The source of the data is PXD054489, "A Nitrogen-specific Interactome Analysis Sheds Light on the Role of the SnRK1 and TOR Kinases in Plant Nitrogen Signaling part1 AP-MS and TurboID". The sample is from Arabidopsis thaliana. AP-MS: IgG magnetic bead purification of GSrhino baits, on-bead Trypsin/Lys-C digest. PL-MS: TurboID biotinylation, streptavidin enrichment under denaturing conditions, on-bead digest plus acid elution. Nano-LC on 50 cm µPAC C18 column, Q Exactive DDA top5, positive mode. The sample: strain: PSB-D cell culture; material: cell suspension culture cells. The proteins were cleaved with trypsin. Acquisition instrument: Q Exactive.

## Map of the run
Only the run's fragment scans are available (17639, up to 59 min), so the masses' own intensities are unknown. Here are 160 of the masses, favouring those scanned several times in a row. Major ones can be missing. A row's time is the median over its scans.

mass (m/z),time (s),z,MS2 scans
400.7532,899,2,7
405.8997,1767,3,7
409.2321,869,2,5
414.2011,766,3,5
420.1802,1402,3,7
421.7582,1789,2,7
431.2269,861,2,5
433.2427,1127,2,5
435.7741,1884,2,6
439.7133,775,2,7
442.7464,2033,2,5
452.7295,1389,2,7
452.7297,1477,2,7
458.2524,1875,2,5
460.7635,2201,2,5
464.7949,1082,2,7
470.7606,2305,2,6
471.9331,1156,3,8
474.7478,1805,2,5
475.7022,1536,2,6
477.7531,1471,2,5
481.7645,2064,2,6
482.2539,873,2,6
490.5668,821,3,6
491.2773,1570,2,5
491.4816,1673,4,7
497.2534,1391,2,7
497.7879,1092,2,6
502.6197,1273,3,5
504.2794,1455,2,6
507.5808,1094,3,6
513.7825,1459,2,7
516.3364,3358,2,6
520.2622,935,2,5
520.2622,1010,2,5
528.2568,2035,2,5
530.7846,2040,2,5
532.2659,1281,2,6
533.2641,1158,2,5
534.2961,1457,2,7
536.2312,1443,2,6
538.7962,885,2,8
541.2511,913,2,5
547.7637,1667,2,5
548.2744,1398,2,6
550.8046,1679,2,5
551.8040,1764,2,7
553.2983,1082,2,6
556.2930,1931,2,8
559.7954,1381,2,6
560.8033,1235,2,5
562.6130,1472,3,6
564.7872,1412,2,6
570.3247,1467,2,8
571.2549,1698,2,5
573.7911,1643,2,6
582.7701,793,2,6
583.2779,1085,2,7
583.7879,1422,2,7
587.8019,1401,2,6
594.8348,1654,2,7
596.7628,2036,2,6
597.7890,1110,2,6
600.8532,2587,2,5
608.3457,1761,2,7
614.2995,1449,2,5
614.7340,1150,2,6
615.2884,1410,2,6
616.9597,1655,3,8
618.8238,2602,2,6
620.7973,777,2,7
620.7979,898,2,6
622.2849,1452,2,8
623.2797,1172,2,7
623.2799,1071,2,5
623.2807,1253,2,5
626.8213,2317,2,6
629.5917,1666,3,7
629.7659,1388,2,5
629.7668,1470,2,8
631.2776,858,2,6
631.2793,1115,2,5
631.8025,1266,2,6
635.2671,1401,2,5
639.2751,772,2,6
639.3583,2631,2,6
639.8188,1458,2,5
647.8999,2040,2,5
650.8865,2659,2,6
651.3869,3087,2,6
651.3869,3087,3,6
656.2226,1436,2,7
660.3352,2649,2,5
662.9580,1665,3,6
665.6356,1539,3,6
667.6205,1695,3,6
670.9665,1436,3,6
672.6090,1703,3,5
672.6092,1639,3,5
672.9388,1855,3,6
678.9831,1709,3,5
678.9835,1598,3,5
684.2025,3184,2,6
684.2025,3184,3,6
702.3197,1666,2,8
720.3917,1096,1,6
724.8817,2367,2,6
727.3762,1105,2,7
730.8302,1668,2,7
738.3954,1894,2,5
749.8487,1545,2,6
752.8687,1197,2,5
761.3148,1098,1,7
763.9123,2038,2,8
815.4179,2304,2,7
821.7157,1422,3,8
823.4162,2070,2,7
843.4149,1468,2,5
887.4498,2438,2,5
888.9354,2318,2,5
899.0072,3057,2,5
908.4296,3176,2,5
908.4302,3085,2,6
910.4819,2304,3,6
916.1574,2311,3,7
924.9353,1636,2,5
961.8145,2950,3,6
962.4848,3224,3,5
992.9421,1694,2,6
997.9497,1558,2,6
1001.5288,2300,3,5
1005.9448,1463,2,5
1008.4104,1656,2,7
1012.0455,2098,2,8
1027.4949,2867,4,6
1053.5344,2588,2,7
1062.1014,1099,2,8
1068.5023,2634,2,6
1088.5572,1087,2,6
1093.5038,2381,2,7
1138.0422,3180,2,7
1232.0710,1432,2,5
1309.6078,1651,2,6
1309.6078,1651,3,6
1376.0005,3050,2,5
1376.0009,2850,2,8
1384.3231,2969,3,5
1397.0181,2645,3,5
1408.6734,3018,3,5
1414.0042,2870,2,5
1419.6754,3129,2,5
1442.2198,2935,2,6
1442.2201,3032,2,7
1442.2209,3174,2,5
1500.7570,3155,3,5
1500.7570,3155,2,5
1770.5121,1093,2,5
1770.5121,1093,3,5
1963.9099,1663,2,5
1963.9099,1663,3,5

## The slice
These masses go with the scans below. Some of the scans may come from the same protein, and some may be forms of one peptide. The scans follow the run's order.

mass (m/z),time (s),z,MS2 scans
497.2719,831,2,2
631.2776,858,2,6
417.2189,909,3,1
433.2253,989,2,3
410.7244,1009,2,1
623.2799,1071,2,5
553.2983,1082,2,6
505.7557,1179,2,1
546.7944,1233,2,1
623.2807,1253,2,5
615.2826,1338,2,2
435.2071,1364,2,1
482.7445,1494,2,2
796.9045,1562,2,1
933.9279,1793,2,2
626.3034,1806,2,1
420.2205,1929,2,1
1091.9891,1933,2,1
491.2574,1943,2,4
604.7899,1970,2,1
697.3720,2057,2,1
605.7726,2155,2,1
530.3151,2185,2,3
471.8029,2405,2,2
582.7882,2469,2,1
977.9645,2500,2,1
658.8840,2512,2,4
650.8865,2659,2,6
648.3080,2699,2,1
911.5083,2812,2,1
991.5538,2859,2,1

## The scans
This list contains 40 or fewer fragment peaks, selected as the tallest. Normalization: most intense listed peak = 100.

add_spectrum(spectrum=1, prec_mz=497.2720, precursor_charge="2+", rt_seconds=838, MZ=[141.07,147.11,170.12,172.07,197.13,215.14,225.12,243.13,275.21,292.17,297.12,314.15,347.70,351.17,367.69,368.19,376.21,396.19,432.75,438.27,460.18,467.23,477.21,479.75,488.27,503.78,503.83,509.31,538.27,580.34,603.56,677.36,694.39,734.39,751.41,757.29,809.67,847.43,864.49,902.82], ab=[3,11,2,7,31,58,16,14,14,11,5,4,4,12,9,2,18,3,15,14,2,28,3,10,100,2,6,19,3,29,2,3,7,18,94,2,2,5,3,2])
Best hit: ELGNAAYKK - 99%
Annotation: y1 (147.11) | int(GN) (172.07) | a2 (215.14) | b2-H2O (225.12) | y2 (275.21) | int(YK) (292.17) | int(GNAA) (314.15) | y6²⁺ (347.70) | y7-NH3²⁺ (367.69) | y7²⁺ (376.21) | b4-H2O (396.19) | y8²⁺ (432.75) | y3 (438.27) | b5-H2O (467.23) | precursor-H2O²⁺ (488.27) | y4 (509.31) | b6-H2O (538.27) | y5 (580.34) | y6-NH3 (677.36) | y6 (694.39) | y7-NH3 (734.39) | y7 (751.41) | b8 (847.43) | y8 (864.49)

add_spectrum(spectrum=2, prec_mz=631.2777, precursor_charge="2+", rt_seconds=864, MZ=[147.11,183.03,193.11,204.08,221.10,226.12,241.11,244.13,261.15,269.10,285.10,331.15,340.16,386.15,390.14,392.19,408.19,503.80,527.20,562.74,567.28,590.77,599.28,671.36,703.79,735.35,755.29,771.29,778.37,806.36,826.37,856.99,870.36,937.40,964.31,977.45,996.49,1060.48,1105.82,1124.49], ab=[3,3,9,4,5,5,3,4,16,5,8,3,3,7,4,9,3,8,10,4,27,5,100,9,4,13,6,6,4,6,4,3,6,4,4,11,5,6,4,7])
Best hit: HM[+15.9949]QNPM[+15.9949]VMNK - 98%
Annotation: y1 (147.11) | b2-CH4SO (221.10) | y2-NH3 (244.13) | y2 (261.15) | b2 (285.10) | b6²⁺ (386.15) | int(M[+15.9949]QN) (390.14) | y3 (392.19) | b4 (527.20) | y9²⁺ (562.74) | precursor-CH4SO²⁺ (599.28) | y6 (735.35) | b6 (771.29) | b7-CH4SO (806.36) | b7 (870.36) | b8-CH4SO (937.40) | y8 (977.45) | y9-CH4SO (1060.48) | y9 (1124.49)

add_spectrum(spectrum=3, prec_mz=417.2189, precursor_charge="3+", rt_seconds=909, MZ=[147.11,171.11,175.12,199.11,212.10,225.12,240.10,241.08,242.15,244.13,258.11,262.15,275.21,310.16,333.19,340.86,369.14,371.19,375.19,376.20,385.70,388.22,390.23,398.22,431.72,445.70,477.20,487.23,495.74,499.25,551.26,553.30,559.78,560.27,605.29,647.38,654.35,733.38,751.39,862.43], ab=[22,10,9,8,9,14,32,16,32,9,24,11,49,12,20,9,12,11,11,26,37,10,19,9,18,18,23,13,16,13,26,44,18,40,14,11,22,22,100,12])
Best hit: LQEQPTYDKK - 99%
Annotation: y1 (147.11) | int(PT-CO) (171.11) | int(PT) (199.11) | b2-NH3 (225.12) | int(QE-H2O) (240.10) | b2 (242.15) | int(DK) (244.13) | int(QE) (258.11) | y2 (275.21) | b3 (371.19) | y6²⁺ (376.20) | y3 (390.23) | int(PTYD) (477.20) | b4 (499.25) | y4 (553.30) | y9-H2O²⁺ (559.78) | y9-NH3²⁺ (560.27) | int(PTYDK) (605.29) | y5 (654.35) | y6-H2O (733.38) | y6 (751.39) | y7-NH3 (862.43)

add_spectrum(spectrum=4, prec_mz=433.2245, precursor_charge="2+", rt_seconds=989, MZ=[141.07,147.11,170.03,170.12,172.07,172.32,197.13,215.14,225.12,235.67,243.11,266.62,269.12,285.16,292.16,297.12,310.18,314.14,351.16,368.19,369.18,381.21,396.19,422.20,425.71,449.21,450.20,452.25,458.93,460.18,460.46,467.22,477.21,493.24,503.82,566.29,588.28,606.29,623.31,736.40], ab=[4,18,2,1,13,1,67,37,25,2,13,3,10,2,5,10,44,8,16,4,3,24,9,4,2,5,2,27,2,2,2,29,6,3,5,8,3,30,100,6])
Compared with scan 1, this peptide measures about 128.10 Da lighter. Shared peaks include that scan's y1. Shifted by that mass: scan 1's y3 to 310.18 (y2 here), y4 to 381.21 (y3 here), y5 to 452.25 (y4 here), y6 to 566.29 (y5 here), y7 to 623.31 (y6 here).
Best hit: ELGNAAYK - 99%
Annotation: y1 (147.11) | int(GN) (172.07) | a2 (215.14) | b2-H2O (225.12) | int(LGN) (285.16) | y2-H2O (292.16) | y2 (310.18) | int(GNAA) (314.14) | y3 (381.21) | b4-H2O (396.19) | y4 (452.25) | b5-H2O (467.22) | y5 (566.29) | y6-NH3 (606.29) | y6 (623.31) | y7 (736.40)

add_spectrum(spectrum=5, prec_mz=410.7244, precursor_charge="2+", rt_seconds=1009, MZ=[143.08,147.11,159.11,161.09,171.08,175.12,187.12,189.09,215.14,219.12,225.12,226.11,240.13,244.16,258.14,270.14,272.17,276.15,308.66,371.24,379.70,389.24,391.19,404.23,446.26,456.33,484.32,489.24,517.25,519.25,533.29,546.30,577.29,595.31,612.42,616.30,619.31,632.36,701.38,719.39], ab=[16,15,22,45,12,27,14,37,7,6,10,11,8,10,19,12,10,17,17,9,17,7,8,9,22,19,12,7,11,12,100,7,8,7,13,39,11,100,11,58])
Best hit: TSVSGLEK - 99%
Annotation: y1 (147.11) | a2 (161.09) | b2-H2O (171.08) | b2 (189.09) | y2-H2O (258.14) | b3-H2O (270.14) | y2 (276.15) | y3 (389.24) | y4 (446.26) | y5 (533.29) | y6 (632.36) | y7-H2O (701.38) | y7 (719.39)

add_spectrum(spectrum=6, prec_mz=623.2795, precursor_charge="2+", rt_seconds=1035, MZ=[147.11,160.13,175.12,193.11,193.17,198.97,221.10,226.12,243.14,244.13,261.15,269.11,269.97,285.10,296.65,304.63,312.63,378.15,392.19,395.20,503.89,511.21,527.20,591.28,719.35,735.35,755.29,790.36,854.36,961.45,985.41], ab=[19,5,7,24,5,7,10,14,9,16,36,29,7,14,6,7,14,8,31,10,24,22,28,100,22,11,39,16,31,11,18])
Compared with scan 2, the neutral mass is about 16.00 Da lighter. The peaks in common include that scan's b2, b4, y1, y2 and y3. Moved by the same mass, divided by the ion's charge: scan 2's b6 to 755.29, b6²⁺ to 378.15, b7 to 854.36, y6 to 719.35, y8 to 961.45.
Best hit: HM[+15.9949]QNPMVMNK - 95%
Annotation: y1 (147.11) | b2-CH4SO (221.10) | y2-H2O (243.14) | y2-NH3 (244.13) | y2 (261.15) | b2 (285.10) | b5²⁺ (312.63) | b6²⁺ (378.15) | y3 (392.19) | b4 (527.20) | precursor-CH4SO²⁺ (591.28) | y6 (719.35) | b6 (755.29) | b7 (854.36) | y8 (961.45) | b8 (985.41)

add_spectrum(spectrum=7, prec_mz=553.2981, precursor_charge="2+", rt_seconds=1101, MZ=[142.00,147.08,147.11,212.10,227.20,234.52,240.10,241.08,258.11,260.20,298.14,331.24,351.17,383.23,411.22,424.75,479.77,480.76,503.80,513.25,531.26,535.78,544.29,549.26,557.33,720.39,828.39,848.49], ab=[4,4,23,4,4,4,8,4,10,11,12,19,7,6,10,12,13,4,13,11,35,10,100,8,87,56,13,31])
Best hit: EQKYPEAIK - 99%
Annotation: y1 (147.11) | b2-H2O (240.10) | b2-NH3 (241.08) | b2 (258.11) | y2 (260.20) | int(PEA) (298.14) | y3 (331.24) | int(PEAI) (411.22) | y7²⁺ (424.75) | y8-H2O²⁺ (479.77) | b4-H2O (531.26) | precursor-H2O²⁺ (544.29) | b4 (549.26) | y5 (557.33) | y6 (720.39) | b7-H2O (828.39) | y7 (848.49)

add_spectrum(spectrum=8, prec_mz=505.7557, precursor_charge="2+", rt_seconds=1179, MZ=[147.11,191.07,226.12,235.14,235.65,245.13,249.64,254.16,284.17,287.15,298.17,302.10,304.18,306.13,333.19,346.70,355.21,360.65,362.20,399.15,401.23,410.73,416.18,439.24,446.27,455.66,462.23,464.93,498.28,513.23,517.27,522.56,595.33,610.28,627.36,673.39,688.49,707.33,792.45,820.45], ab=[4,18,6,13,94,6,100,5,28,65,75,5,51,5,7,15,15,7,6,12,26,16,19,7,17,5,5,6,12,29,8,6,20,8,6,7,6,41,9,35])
Best hit: FRPPPPQGD - 99%
Annotation: y2 (191.07) | int(PQ) (226.12) | b4²⁺ (249.64) | int(RP) (254.16) | b2-NH3 (287.15) | b5²⁺ (298.17) | y3-NH3 (302.10) | b2 (304.18) | b6²⁺ (346.70) | y4-NH3 (399.15) | b3 (401.23) | b7²⁺ (410.73) | y4 (416.18) | b8²⁺ (439.24) | b4 (498.28) | y5 (513.23) | int(PPPPQ) (517.27) | b5 (595.33) | y6 (610.28) | y7 (707.33) | a7 (792.45) | b7 (820.45)

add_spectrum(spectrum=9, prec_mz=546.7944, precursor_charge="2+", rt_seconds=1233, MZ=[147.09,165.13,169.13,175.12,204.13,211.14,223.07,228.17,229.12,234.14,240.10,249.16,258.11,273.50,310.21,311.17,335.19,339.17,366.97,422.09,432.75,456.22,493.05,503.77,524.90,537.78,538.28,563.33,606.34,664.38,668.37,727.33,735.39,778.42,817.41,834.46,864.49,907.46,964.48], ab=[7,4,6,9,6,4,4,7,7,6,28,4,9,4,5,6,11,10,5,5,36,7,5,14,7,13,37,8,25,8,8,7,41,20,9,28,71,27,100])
Best hit: KGENTQLFR - 99%
Annotation: y1 (175.12) | precursor-H2O²⁺ (537.78) | precursor-NH3²⁺ (538.28) | y4 (563.33) | y5 (664.38) | y6 (778.42) | y7 (907.46) | y8 (964.48)

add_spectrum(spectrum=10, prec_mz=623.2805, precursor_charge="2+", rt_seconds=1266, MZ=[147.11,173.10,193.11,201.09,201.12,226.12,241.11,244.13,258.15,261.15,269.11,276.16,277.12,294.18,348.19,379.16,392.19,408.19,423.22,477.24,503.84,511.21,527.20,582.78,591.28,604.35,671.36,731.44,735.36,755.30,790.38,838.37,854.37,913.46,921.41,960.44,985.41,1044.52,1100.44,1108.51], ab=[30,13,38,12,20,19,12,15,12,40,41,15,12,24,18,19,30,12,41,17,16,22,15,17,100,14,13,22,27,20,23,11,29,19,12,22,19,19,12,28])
Same precursor as scan 6, but 4 min later. A modification may sit on another residue here, which would move the fragments between the two sites. Shared peaks include that scan's b8, y1 and y2.
Best hit: HMQNPMVM[+15.9949]NK - 65%; HMQNPM[+15.9949]VMNK - 30%
These differ only in where the modification sits.
Annotation for the leading candidate: y1 (147.11) | a2 (241.11) | y2-NH3 (244.13) | y2 (261.15) | b2 (269.11) | b3-H2O (379.16) | y3 (408.19) | b4 (511.21) | precursor-CH4SO²⁺ (591.28) | y6-CH4SO (671.36) | y6 (735.36) | b7 (838.37) | y8-CH4SO (913.46) | b8-CH4SO (921.41) | y8-NH3 (960.44) | b8 (985.41) | y9 (1108.51)

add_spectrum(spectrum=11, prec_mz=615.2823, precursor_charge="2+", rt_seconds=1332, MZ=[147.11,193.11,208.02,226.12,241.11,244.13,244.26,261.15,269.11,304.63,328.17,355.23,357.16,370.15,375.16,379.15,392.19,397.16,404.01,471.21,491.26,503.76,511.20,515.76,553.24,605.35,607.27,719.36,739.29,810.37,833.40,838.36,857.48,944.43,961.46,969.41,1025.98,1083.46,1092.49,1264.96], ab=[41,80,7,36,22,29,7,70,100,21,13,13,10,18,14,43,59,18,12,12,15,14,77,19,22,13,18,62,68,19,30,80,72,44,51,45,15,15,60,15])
Against scan 6, this peptide measures about 15.99 Da lighter. Shared peaks include that scan's y1, y2, y3, y6 and y8. Moved by the same mass, divided by the ion's charge: that scan's b2 to 269.11, b4 to 511.20, b5²⁺ to 304.63, b6 to 739.29, b6²⁺ to 370.15.
Best hit: HMQNPMVMNK - 99%
Annotation: y1 (147.11) | a2 (241.11) | y2-NH3 (244.13) | y2 (261.15) | b2 (269.11) | b5²⁺ (304.63) | int(PMV) (328.17) | b6²⁺ (370.15) | y3-NH3 (375.16) | b3-H2O (379.15) | y3 (392.19) | b3 (397.16) | y4 (491.26) | b4 (511.20) | y6 (719.36) | b6 (739.29) | a7 (810.37) | y7 (833.40) | b7 (838.36) | y8-NH3 (944.43) | y8 (961.46) | b8 (969.41) | b9 (1083.46) | y9 (1092.49)

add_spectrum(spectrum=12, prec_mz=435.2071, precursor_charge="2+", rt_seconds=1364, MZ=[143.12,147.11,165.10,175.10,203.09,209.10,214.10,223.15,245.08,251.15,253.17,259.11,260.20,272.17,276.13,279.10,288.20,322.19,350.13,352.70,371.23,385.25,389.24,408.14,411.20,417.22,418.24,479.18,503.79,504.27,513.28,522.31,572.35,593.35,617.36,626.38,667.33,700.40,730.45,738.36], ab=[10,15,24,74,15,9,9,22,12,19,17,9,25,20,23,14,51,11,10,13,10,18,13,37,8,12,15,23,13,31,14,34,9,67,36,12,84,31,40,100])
Best hit: MAYDEIK - 99%
Annotation: y1 (147.11) | b2 (203.09) | y2 (260.20) | int(AYD) (350.13) | y3-H2O (371.23) | y3 (389.24) | int(YDE) (408.14) | int(AYDE) (479.18) | y4 (504.27) | y5 (667.33) | y6 (738.36)

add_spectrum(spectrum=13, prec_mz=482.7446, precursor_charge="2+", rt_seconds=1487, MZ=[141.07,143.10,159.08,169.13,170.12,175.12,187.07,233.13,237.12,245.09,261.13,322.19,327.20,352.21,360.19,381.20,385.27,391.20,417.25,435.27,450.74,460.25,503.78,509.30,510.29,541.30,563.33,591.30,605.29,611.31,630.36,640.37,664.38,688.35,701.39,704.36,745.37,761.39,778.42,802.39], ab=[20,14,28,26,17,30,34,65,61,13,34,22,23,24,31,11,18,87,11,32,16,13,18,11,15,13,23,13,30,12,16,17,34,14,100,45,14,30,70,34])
Against scan 9, the neutral mass is about 128.10 Da lighter. Shared peaks include that scan's y1, y4, y5 and y6.
Best hit: GENTQLFR - 99%
Annotation: a2 (159.08) | y1 (175.12) | b2 (187.07) | y2 (322.19) | y6-NH3²⁺ (381.20) | y3 (435.27) | y4 (563.33) | y5 (664.38) | y6-NH3 (761.39) | y6 (778.42)

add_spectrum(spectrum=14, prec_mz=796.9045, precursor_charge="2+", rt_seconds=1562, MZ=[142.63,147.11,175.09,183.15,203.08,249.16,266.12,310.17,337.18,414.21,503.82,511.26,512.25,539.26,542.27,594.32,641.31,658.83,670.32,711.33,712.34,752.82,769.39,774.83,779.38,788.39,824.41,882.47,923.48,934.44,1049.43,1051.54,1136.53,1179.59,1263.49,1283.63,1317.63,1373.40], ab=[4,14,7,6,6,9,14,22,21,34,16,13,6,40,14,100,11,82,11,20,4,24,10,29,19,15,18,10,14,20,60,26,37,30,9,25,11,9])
Best hit: YLHQQVISNEAYK - 99%
Annotation: y1 (147.11) | a2 (249.16) | int(HQ) (266.12) | y2 (310.17) | b3 (414.21) | b4 (542.27) | y11²⁺ (658.83) | b5 (670.32) | y6 (711.33) | b6 (769.39) | precursor-NH3²⁺ (788.39) | y7 (824.41) | b7 (882.47) | y8 (923.48) | y9 (1051.54) | y10 (1179.59) | b11 (1283.63)

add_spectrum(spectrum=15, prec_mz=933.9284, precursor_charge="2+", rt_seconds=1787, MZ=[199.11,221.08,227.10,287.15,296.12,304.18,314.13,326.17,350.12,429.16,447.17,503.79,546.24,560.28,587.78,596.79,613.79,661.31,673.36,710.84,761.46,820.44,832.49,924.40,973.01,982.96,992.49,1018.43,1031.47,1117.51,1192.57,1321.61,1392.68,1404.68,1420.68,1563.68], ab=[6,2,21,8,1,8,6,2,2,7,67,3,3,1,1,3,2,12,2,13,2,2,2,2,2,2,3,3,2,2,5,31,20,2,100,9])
Compared with scan 8, this peptide measures about 856.35 Da heavier. The peaks in common include that scan's b2 and b7. Moved by the same mass: that scan's y7 to 1563.68 (y15 here).
Best hit: FRPPPPQGDEAEVPESD - 99%
Annotation: int(PE-CO) (199.11) | y2 (221.08) | int(PE) (227.10) | b2-NH3 (287.15) | int(PES-H2O) (296.12) | b2 (304.18) | int(PES) (314.13) | int(EVP) (326.17) | y3 (350.12) | y4-H2O (429.16) | y4 (447.17) | y5 (546.24) | b11-H2O²⁺ (587.78) | b11²⁺ (596.79) | b12²⁺ (661.31) | b13²⁺ (710.84) | b7 (820.44) | b9 (992.49) | b11 (1192.57) | b12 (1321.61) | a13 (1392.68) | b13 (1420.68) | y15 (1563.68)

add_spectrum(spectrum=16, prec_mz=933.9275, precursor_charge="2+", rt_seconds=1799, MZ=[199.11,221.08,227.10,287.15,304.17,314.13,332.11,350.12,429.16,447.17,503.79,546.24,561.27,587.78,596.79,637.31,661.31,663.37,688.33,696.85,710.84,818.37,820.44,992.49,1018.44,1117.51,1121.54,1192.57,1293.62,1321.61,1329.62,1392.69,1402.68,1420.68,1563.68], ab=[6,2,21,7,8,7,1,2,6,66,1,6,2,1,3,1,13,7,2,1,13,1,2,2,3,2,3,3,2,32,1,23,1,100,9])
Same precursor as scan 15 and at about the same time. Recurring here: scan 15's b12²⁺, b13, b13²⁺, y2, y3, y4, y5 and y15.
Best hit: FRPPPPQGDEAEVPESD - 99%
Annotation: int(PE-CO) (199.11) | y2 (221.08) | int(PE) (227.10) | b2-NH3 (287.15) | b2 (304.17) | int(PES) (314.13) | y3-H2O (332.11) | y3 (350.12) | y4-H2O (429.16) | y4 (447.17) | y5 (546.24) | b10²⁺ (561.27) | b11-H2O²⁺ (587.78) | b11²⁺ (596.79) | b12²⁺ (661.31) | b13²⁺ (710.84) | b7 (820.44) | b9 (992.49) | b10 (1121.54) | b11 (1192.57) | a12 (1293.62) | b12 (1321.61) | a13 (1392.69) | b13-H2O (1402.68) | b13 (1420.68) | y15 (1563.68)

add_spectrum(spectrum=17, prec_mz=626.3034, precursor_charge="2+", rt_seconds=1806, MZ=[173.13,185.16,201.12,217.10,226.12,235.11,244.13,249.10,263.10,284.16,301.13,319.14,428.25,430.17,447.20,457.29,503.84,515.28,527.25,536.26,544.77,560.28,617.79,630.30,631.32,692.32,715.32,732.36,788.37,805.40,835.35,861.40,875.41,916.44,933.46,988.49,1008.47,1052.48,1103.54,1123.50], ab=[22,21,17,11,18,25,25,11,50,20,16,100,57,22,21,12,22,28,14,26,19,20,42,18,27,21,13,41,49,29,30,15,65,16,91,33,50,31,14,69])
Best hit: KDFETAIQHY - 99%
Annotation: b2-H2O (226.12) | int(DF-CO) (235.11) | b2 (244.13) | int(DF) (263.10) | y2-H2O (301.13) | y2 (319.14) | y3-NH3 (430.17) | y3 (447.20) | b9-NH3²⁺ (527.25) | y4 (560.28) | precursor-NH3²⁺ (617.79) | y5 (631.32) | b6 (692.32) | y6 (732.36) | b7-NH3 (788.37) | b7 (805.40) | y7 (861.40) | b8-NH3 (916.44) | b8 (933.46) | y8 (1008.47) | y9 (1123.50)

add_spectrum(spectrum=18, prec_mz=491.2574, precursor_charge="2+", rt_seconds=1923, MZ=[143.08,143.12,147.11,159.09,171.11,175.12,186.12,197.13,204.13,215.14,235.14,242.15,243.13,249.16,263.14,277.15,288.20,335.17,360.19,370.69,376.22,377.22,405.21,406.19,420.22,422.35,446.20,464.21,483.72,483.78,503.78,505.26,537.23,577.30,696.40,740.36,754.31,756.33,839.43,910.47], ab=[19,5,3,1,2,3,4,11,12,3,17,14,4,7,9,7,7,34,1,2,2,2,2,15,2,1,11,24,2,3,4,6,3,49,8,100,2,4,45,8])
Best hit: AAVYLEMGK - 99%
Annotation: b2 (143.08) | int(AV-CO) (143.12) | y1 (147.11) | int(AV) (171.11) | y2-H2O (186.12) | y2 (204.13) | int(LE-CO) (215.14) | int(VY-CO) (235.14) | b3 (242.15) | int(LE) (243.13) | int(YL-CO) (249.16) | int(VY) (263.14) | int(YL) (277.15) | y3 (335.17) | y6²⁺ (370.69) | int(VYL) (376.22) | a4 (377.22) | b4 (405.21) | int(YLE) (406.19) | y7²⁺ (420.22) | y4-H2O (446.20) | y4 (464.21) | int(VYLE) (505.26) | int(YLEM) (537.23) | y5 (577.30) | y6 (740.36) | y7 (839.43) | y8 (910.47)

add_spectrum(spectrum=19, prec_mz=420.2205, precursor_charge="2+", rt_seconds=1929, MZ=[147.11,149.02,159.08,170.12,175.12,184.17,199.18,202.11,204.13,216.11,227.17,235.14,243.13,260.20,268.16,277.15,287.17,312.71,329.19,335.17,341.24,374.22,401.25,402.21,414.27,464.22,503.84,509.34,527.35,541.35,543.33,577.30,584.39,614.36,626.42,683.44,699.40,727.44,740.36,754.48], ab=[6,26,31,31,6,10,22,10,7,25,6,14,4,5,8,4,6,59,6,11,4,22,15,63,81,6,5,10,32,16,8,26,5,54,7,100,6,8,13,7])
Compared with scan 18, the neutral mass is about 142.07 Da lighter. Shared peaks include that scan's y1, y2, y3, y4, y5 and y6.
Best hit: VYLEMGK - 90%
Annotation: y1 (147.11) | y2 (204.13) | a2 (235.14) | y3 (335.17) | y4 (464.22) | y5 (577.30) | y6 (740.36)

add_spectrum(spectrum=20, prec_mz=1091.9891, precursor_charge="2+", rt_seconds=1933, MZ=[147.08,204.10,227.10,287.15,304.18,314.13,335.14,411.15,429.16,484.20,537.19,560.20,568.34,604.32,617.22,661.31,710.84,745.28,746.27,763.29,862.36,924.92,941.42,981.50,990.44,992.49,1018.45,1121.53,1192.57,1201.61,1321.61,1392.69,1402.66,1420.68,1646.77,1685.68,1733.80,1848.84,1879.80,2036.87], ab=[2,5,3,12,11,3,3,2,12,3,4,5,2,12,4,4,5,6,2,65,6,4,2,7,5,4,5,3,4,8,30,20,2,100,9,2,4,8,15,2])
Against scan 15, this peptide measures about 316.12 Da heavier. Shared peaks include that scan's b2, b9, b11, b12, b12²⁺, b13 and b13²⁺. Shifted by that mass: scan 15's y2 to 537.19 (y5 here), y4 to 763.29 (y7 here), y5 to 862.36 (y8 here), y15 to 1879.80 (y18 here).
Best hit: FRPPPPQGDEAEVPESDMGQ - 99%
Annotation: y1 (147.08) | y2 (204.10) | int(PE) (227.10) | b2-NH3 (287.15) | b2 (304.18) | int(PES) (314.13) | y3 (335.14) | int(PESD) (429.16) | y5 (537.19) | int(PESDM) (560.20) | int(PESDMG) (617.22) | b12²⁺ (661.31) | b13²⁺ (710.84) | y7-H2O (745.28) | y7-NH3 (746.27) | y7 (763.29) | y8 (862.36) | b17²⁺ (924.92) | b18²⁺ (990.44) | b9 (992.49) | y19²⁺ (1018.45) | b10 (1121.53) | b11 (1192.57) | b12 (1321.61) | a13 (1392.69) | b13-H2O (1402.66) | b13 (1420.68) | b15 (1646.77) | y16 (1685.68) | b16 (1733.80) | b17 (1848.84) | y18 (1879.80) | b19 (2036.87)

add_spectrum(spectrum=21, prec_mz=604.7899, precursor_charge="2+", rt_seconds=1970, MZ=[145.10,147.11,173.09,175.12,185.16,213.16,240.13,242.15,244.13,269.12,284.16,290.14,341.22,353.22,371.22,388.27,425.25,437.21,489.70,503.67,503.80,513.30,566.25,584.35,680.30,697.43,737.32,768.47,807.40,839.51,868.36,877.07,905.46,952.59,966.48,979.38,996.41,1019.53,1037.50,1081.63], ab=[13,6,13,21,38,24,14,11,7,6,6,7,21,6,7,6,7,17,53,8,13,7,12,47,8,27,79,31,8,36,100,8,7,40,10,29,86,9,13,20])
Best hit: VLQMGNEFDR - 99%
Annotation: y1 (175.12) | a2 (185.16) | b2 (213.16) | int(LQ) (242.15) | y2 (290.14) | b3 (341.22) | y3 (437.21) | y8-H2O²⁺ (489.70) | y4 (566.25) | y6 (737.32) | y7 (868.36) | y8 (996.41)
Probable co-eluting peptide: KELAAIGPALAR, 2+, precursor 605.37. Ions: b3 (371.22) | b5 (513.30) | y6 (584.35) | y7 (697.43) | y8 (768.47) | y10 (952.59) | y11 (1081.63)

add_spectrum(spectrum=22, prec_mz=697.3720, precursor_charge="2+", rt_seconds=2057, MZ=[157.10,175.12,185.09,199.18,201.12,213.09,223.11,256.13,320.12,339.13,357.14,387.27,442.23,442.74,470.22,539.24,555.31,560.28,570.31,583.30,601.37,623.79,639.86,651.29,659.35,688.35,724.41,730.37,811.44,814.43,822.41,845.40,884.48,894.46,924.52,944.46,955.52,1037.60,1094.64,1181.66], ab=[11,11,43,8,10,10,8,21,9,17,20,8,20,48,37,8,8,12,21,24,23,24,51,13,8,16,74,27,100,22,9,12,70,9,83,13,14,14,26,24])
Best hit: DPSGLLSPHTITR - 99%
Annotation: y1 (175.12) | a2 (185.09) | int(LS) (201.12) | b2 (213.09) | b4-H2O (339.13) | b4 (357.14) | a5 (442.23) | b5 (470.22) | a6 (555.31) | b6 (583.30) | y12²⁺ (639.86) | y6 (724.41) | y7 (811.44) | y8 (924.52) | y9 (1037.60) | y11 (1181.66)

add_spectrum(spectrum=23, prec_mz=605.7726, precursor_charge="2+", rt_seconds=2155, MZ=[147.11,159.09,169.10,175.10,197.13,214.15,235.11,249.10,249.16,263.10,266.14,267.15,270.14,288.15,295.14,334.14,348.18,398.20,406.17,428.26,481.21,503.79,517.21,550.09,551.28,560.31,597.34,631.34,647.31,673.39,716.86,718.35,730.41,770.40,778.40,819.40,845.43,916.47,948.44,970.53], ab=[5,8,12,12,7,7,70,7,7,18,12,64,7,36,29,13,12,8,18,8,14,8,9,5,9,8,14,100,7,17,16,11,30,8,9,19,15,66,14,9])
Best hit: DFETAIQHYS - 99%
Annotation: a2 (235.11) | b2 (263.10) | y3 (406.17) | y4-NH3 (517.21) | y5 (647.31) | y6 (718.35) | y7 (819.40) | y8 (948.44)

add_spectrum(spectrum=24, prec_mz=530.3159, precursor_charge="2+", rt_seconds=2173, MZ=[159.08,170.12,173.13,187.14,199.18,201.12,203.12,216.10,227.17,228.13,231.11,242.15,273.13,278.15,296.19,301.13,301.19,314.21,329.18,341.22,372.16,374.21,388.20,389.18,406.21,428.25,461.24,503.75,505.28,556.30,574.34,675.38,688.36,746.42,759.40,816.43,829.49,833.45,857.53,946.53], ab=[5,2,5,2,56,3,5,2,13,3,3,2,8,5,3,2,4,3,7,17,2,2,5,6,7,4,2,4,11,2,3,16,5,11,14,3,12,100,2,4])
Best hit: LISAGIVQMK - 99%
Annotation: int(IS-CO) (173.13) | a2 (199.18) | int(IS) (201.12) | int(SAG) (216.10) | b2 (227.17) | int(VQ) (228.13) | int(AGI) (242.15) | y2 (278.15) | b3-H2O (296.19) | b3 (314.21) | int(ISAG) (329.18) | y3-H2O (388.20) | y3-NH3 (389.18) | y3 (406.21) | y4 (505.28) | y6 (675.38) | y7 (746.42) | y8-NH3 (816.43) | y8 (833.45) | y9 (946.53)

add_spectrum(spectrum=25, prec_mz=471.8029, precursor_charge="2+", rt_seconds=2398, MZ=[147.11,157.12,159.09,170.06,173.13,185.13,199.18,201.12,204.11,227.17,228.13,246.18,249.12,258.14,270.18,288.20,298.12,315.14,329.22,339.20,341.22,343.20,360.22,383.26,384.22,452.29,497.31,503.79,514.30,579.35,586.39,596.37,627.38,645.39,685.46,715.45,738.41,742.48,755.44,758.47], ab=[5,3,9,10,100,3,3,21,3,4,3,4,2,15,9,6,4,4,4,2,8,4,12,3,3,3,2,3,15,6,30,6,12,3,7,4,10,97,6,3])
Best hit: SLGVLLNVK - 99%
Annotation: y1 (147.11) | a2 (173.13) | int(LL-CO) (199.18) | b2 (201.12) | int(LL) (227.17) | int(LN) (228.13) | y2 (246.18) | b3 (258.14) | int(LGV) (270.18) | b4-H2O (339.20) | int(LLN) (341.22) | y3-NH3 (343.20) | y3 (360.22) | int(LGVL) (383.26) | b5-H2O (452.29) | y5 (586.39) | y6 (685.46) | y7 (742.48)

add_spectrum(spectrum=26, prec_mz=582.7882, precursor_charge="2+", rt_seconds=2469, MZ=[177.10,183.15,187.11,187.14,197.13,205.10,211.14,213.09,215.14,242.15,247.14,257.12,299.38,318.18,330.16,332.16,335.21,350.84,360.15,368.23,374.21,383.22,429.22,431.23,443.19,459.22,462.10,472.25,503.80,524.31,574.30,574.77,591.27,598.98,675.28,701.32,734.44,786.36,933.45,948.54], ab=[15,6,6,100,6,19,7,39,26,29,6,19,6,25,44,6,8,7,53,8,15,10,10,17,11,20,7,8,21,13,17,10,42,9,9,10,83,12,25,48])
Best hit: GFLQQPDFVN - 99%
Annotation: a2 (177.10) | b2 (205.10) | b3 (318.18) | int(PDF) (360.15) | b4-NH3 (429.22) | int(PDFV) (459.22) | b5 (574.30) | y5 (591.27) | y6-H2O (701.32) | b7 (786.36) | b8 (933.45)

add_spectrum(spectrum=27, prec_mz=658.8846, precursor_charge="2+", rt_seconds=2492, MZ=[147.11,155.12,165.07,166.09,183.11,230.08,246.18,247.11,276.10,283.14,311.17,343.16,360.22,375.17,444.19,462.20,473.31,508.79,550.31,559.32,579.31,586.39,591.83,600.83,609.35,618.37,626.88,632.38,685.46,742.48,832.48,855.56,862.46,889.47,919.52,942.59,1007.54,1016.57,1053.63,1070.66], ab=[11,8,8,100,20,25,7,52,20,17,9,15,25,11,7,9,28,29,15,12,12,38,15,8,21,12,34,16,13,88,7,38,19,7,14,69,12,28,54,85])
Compared with scan 25, the neutral mass is about 374.16 Da heavier. Shared peaks include that scan's y1, y2, y3, y5, y6 and y7.
Best hit: VM[+15.9949]QSLGVLLNVK - 99%
Annotation: y1 (147.11) | b2-CH4SO (183.11) | y2 (246.18) | b2 (247.11) | int(M[+15.9949]Q) (276.10) | b3-CH4SO (311.17) | y3 (360.22) | b3 (375.17) | b4-H2O (444.19) | b4 (462.20) | y4 (473.31) | y5 (586.39) | y11-NH3²⁺ (600.83) | y11²⁺ (609.35) | precursor-CH4SO²⁺ (626.88) | y6 (685.46) | y7 (742.48) | y8 (855.56) | y9 (942.59) | y10-NH3 (1053.63) | y10 (1070.66)

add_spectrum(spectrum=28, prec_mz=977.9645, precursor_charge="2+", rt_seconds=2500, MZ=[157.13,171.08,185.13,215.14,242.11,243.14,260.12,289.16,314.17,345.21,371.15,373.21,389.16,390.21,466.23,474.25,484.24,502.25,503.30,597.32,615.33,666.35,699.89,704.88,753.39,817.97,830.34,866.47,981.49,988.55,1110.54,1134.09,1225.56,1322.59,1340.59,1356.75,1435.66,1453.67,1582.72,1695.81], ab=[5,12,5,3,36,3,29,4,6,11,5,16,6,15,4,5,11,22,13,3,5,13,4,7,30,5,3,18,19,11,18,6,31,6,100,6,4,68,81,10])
Best hit: STAIEIDDEDISYLTNR - 99%
Annotation: int(AI-CO) (157.13) | b2-H2O (171.08) | int(AI) (185.13) | int(LT) (215.14) | b3-H2O (242.11) | b3 (260.12) | y2 (289.16) | int(AIE) (314.17) | a4 (345.21) | b4 (373.21) | y3 (390.21) | a5 (474.25) | b5-H2O (484.24) | b5 (502.25) | b6-H2O (597.32) | b6 (615.33) | y5 (666.35) | y6 (753.39) | y7 (866.47) | y8 (981.49) | y9 (1110.54) | y10 (1225.56) | y11-H2O (1322.59) | y11 (1340.59) | y12-H2O (1435.66) | y12 (1453.67) | y13 (1582.72) | y14 (1695.81)

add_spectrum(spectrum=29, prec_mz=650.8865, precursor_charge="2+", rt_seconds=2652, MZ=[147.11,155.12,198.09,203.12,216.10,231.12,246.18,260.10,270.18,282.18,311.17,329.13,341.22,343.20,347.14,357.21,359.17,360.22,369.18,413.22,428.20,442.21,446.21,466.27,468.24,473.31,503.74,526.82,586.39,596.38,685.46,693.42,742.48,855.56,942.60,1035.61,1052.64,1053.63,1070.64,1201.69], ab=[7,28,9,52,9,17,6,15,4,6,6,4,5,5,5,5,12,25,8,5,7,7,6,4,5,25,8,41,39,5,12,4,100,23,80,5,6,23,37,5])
Relative to scan 27, this peptide measures about 16.00 Da lighter. Recurring here: scan 27's y3, y4, y5, y6, y7, y8, y9 and y10. Shifted by that mass: scan 27's b2 to 231.12, b3 to 359.17, b4 to 446.21.
Best hit: VMQSLGVLLNVK - 99%
Annotation: y1 (147.11) | int(QS-H2O) (198.09) | a2 (203.12) | int(QS) (216.10) | b2 (231.12) | y2 (246.18) | int(MQ) (260.10) | int(LGV) (270.18) | int(MQS-H2O) (329.13) | int(LLN) (341.22) | y3-NH3 (343.20) | int(MQS) (347.14) | int(SLGV) (357.21) | b3 (359.17) | y3 (360.22) | b4-H2O (428.20) | b4 (446.21) | y4 (473.31) | y10-H2O²⁺ (526.82) | y5 (586.39) | y6 (685.46) | y7 (742.48) | y8 (855.56) | y9 (942.60) | y10-H2O (1052.64) | y10-NH3 (1053.63) | y10 (1070.64) | y11 (1201.69)

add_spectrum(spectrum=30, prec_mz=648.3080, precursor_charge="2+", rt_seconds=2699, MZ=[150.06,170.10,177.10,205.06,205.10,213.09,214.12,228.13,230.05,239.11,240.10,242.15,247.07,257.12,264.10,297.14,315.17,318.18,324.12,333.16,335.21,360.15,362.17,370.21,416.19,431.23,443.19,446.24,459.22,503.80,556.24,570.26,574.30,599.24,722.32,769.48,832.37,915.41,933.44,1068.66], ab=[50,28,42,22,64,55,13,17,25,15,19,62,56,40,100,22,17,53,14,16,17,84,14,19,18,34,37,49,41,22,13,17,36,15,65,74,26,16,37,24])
Against scan 26, the neutral mass is about 131.04 Da heavier. Shared peaks include that scan's b2, b3, b5 and b8. Moved by the same mass: that scan's y5 to 722.32 (y6 here).
Best hit: GFLQQPDFVNM - 99%
Annotation: y1 (150.06) | a2 (177.10) | b2 (205.10) | int(PD) (213.09) | int(VN) (214.12) | int(LQ) (242.15) | y2-NH3 (247.07) | int(QQ) (257.12) | y2 (264.10) | b3 (318.18) | int(PDF) (360.15) | int(DFV) (362.17) | int(LQQ) (370.21) | b4 (446.24) | int(PDFV) (459.22) | b5 (574.30) | y6 (722.32) | y7-H2O (832.37) | b8 (933.44)

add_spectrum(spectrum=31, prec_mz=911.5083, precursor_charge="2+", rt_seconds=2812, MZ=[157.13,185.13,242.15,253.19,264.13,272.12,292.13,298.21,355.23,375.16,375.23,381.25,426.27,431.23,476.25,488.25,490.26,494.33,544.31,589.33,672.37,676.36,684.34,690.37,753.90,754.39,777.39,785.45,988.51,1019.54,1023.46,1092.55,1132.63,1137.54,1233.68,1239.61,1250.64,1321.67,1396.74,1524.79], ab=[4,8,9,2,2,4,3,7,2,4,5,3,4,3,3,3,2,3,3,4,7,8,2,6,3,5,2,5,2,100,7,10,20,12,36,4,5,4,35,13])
Best hit: ALIQYTLPFVSVDLSR - 99%
Annotation: a2 (157.13) | b2 (185.13) | int(IQ) (242.15) | int(QY-CO) (264.13) | int(QY) (292.13) | b3 (298.21) | int(LIQ) (355.23) | y3 (375.23) | b4 (426.27) | int(PFVS) (431.23) | y4 (490.26) | b5 (589.33) | b6-H2O (672.37) | y6 (676.36) | b6 (690.37) | y13-H2O²⁺ (753.90) | y13-NH3²⁺ (754.39) | b7-H2O (785.45) | y9 (1019.54) | y10 (1132.63) | b11 (1233.68) | y12 (1396.74) | y13 (1524.79)

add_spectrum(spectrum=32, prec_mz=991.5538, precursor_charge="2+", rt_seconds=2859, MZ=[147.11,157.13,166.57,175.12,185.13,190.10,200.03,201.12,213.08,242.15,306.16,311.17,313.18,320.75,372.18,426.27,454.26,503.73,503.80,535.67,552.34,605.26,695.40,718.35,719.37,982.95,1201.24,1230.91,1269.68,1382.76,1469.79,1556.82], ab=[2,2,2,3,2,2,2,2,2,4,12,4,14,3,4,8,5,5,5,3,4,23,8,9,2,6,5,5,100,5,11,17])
Best hit: ALQISSIPDILLLPSDMR - 99%
Annotation: a2 (157.13) | y1 (175.12) | b2 (185.13) | int(IS) (201.12) | int(PD) (213.08) | int(LQ) (242.15) | y2 (306.16) | b3 (313.18) | b4 (426.27) | y5 (605.26) | b7-H2O (695.40) | y6 (718.35) | y11 (1269.68) | y12 (1382.76) | y13 (1469.79) | y14 (1556.82)

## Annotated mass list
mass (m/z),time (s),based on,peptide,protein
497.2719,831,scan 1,ELGNAAYKK,HOP1 (or a close relative)
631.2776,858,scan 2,HM[+15.9949]QNPM[+15.9949]VMNK,HOP1
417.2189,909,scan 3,LQEQPTYDKK,TCTP1
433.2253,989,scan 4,ELGNAAYK,HOP1 (or a close relative)
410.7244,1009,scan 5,TSVSGLEK,CSN1
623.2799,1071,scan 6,HM[+15.9949]QNPMVMNK,HOP1
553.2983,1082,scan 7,EQKYPEAIK,HOP1
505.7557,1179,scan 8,FRPPPPQGD,HOP1
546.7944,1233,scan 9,KGENTQLFR,CSN1
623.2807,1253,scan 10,HMQNPMVM[+15.9949]NK (site uncertain),HOP1
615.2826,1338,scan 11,HMQNPMVMNK,HOP1
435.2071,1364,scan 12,MAYDEIK,CSN1
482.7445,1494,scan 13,GENTQLFR,CSN1
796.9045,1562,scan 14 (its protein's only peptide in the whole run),YLHQQVISNEAYK,PPC4-2 (rests on one peptide)
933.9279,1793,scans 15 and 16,FRPPPPQGDEAEVPESD,HOP1
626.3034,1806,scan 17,KDFETAIQHY,HOP1 (or a close relative)
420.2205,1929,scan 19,VYLEMGK,HOP1 (or a close relative)
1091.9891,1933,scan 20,FRPPPPQGDEAEVPESDMGQ,HOP1
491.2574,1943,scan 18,AAVYLEMGK,HOP1 (or a close relative)
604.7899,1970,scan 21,VLQMGNEFDR,CSN1
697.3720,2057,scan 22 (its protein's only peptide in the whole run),DPSGLLSPHTITR,CAD1 (rests on one peptide)
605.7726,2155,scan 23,DFETAIQHYS,HOP1 (or a close relative)
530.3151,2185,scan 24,LISAGIVQMK,HOP1
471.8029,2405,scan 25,SLGVLLNVK,HOP1
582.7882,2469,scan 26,GFLQQPDFVN,HOP1
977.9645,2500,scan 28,STAIEIDDEDISYLTNR,HOP1
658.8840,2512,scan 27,VM[+15.9949]QSLGVLLNVK,HOP1
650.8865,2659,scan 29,VMQSLGVLLNVK,HOP1
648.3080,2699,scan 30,GFLQQPDFVNM,HOP1
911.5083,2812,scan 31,ALIQYTLPFVSVDLSR,CSN1
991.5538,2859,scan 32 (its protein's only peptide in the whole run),ALQISSIPDILLLPSDMR,DNA polymerase alpha subunit B (Q9FXC8) (rests on one peptide)

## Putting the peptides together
- Scans 1, 2, 4, 6, 7, 8, 10, 11, 15, 16, 17, 18, 19, 20, 23, 24, 25, 26, 27, 28, 29 and 30: 17 peptides of Hsp70-Hsp90 organizing protein 1 (HOP1, Q9LNB6). These scans cover residues 148-158, 178-209, 249-293, 396-404, 550-559 and 563-572 of its 572 residues. 6 of the peptides could also come from a close relative.
- Scans 5, 9, 12, 13, 21 and 31: 6 peptides of COP9 signalosome complex subunit 1 (CSN1, P45432). These scans cover residues 72-87, 342-357, 364-371 and 408-417 of its 441 residues.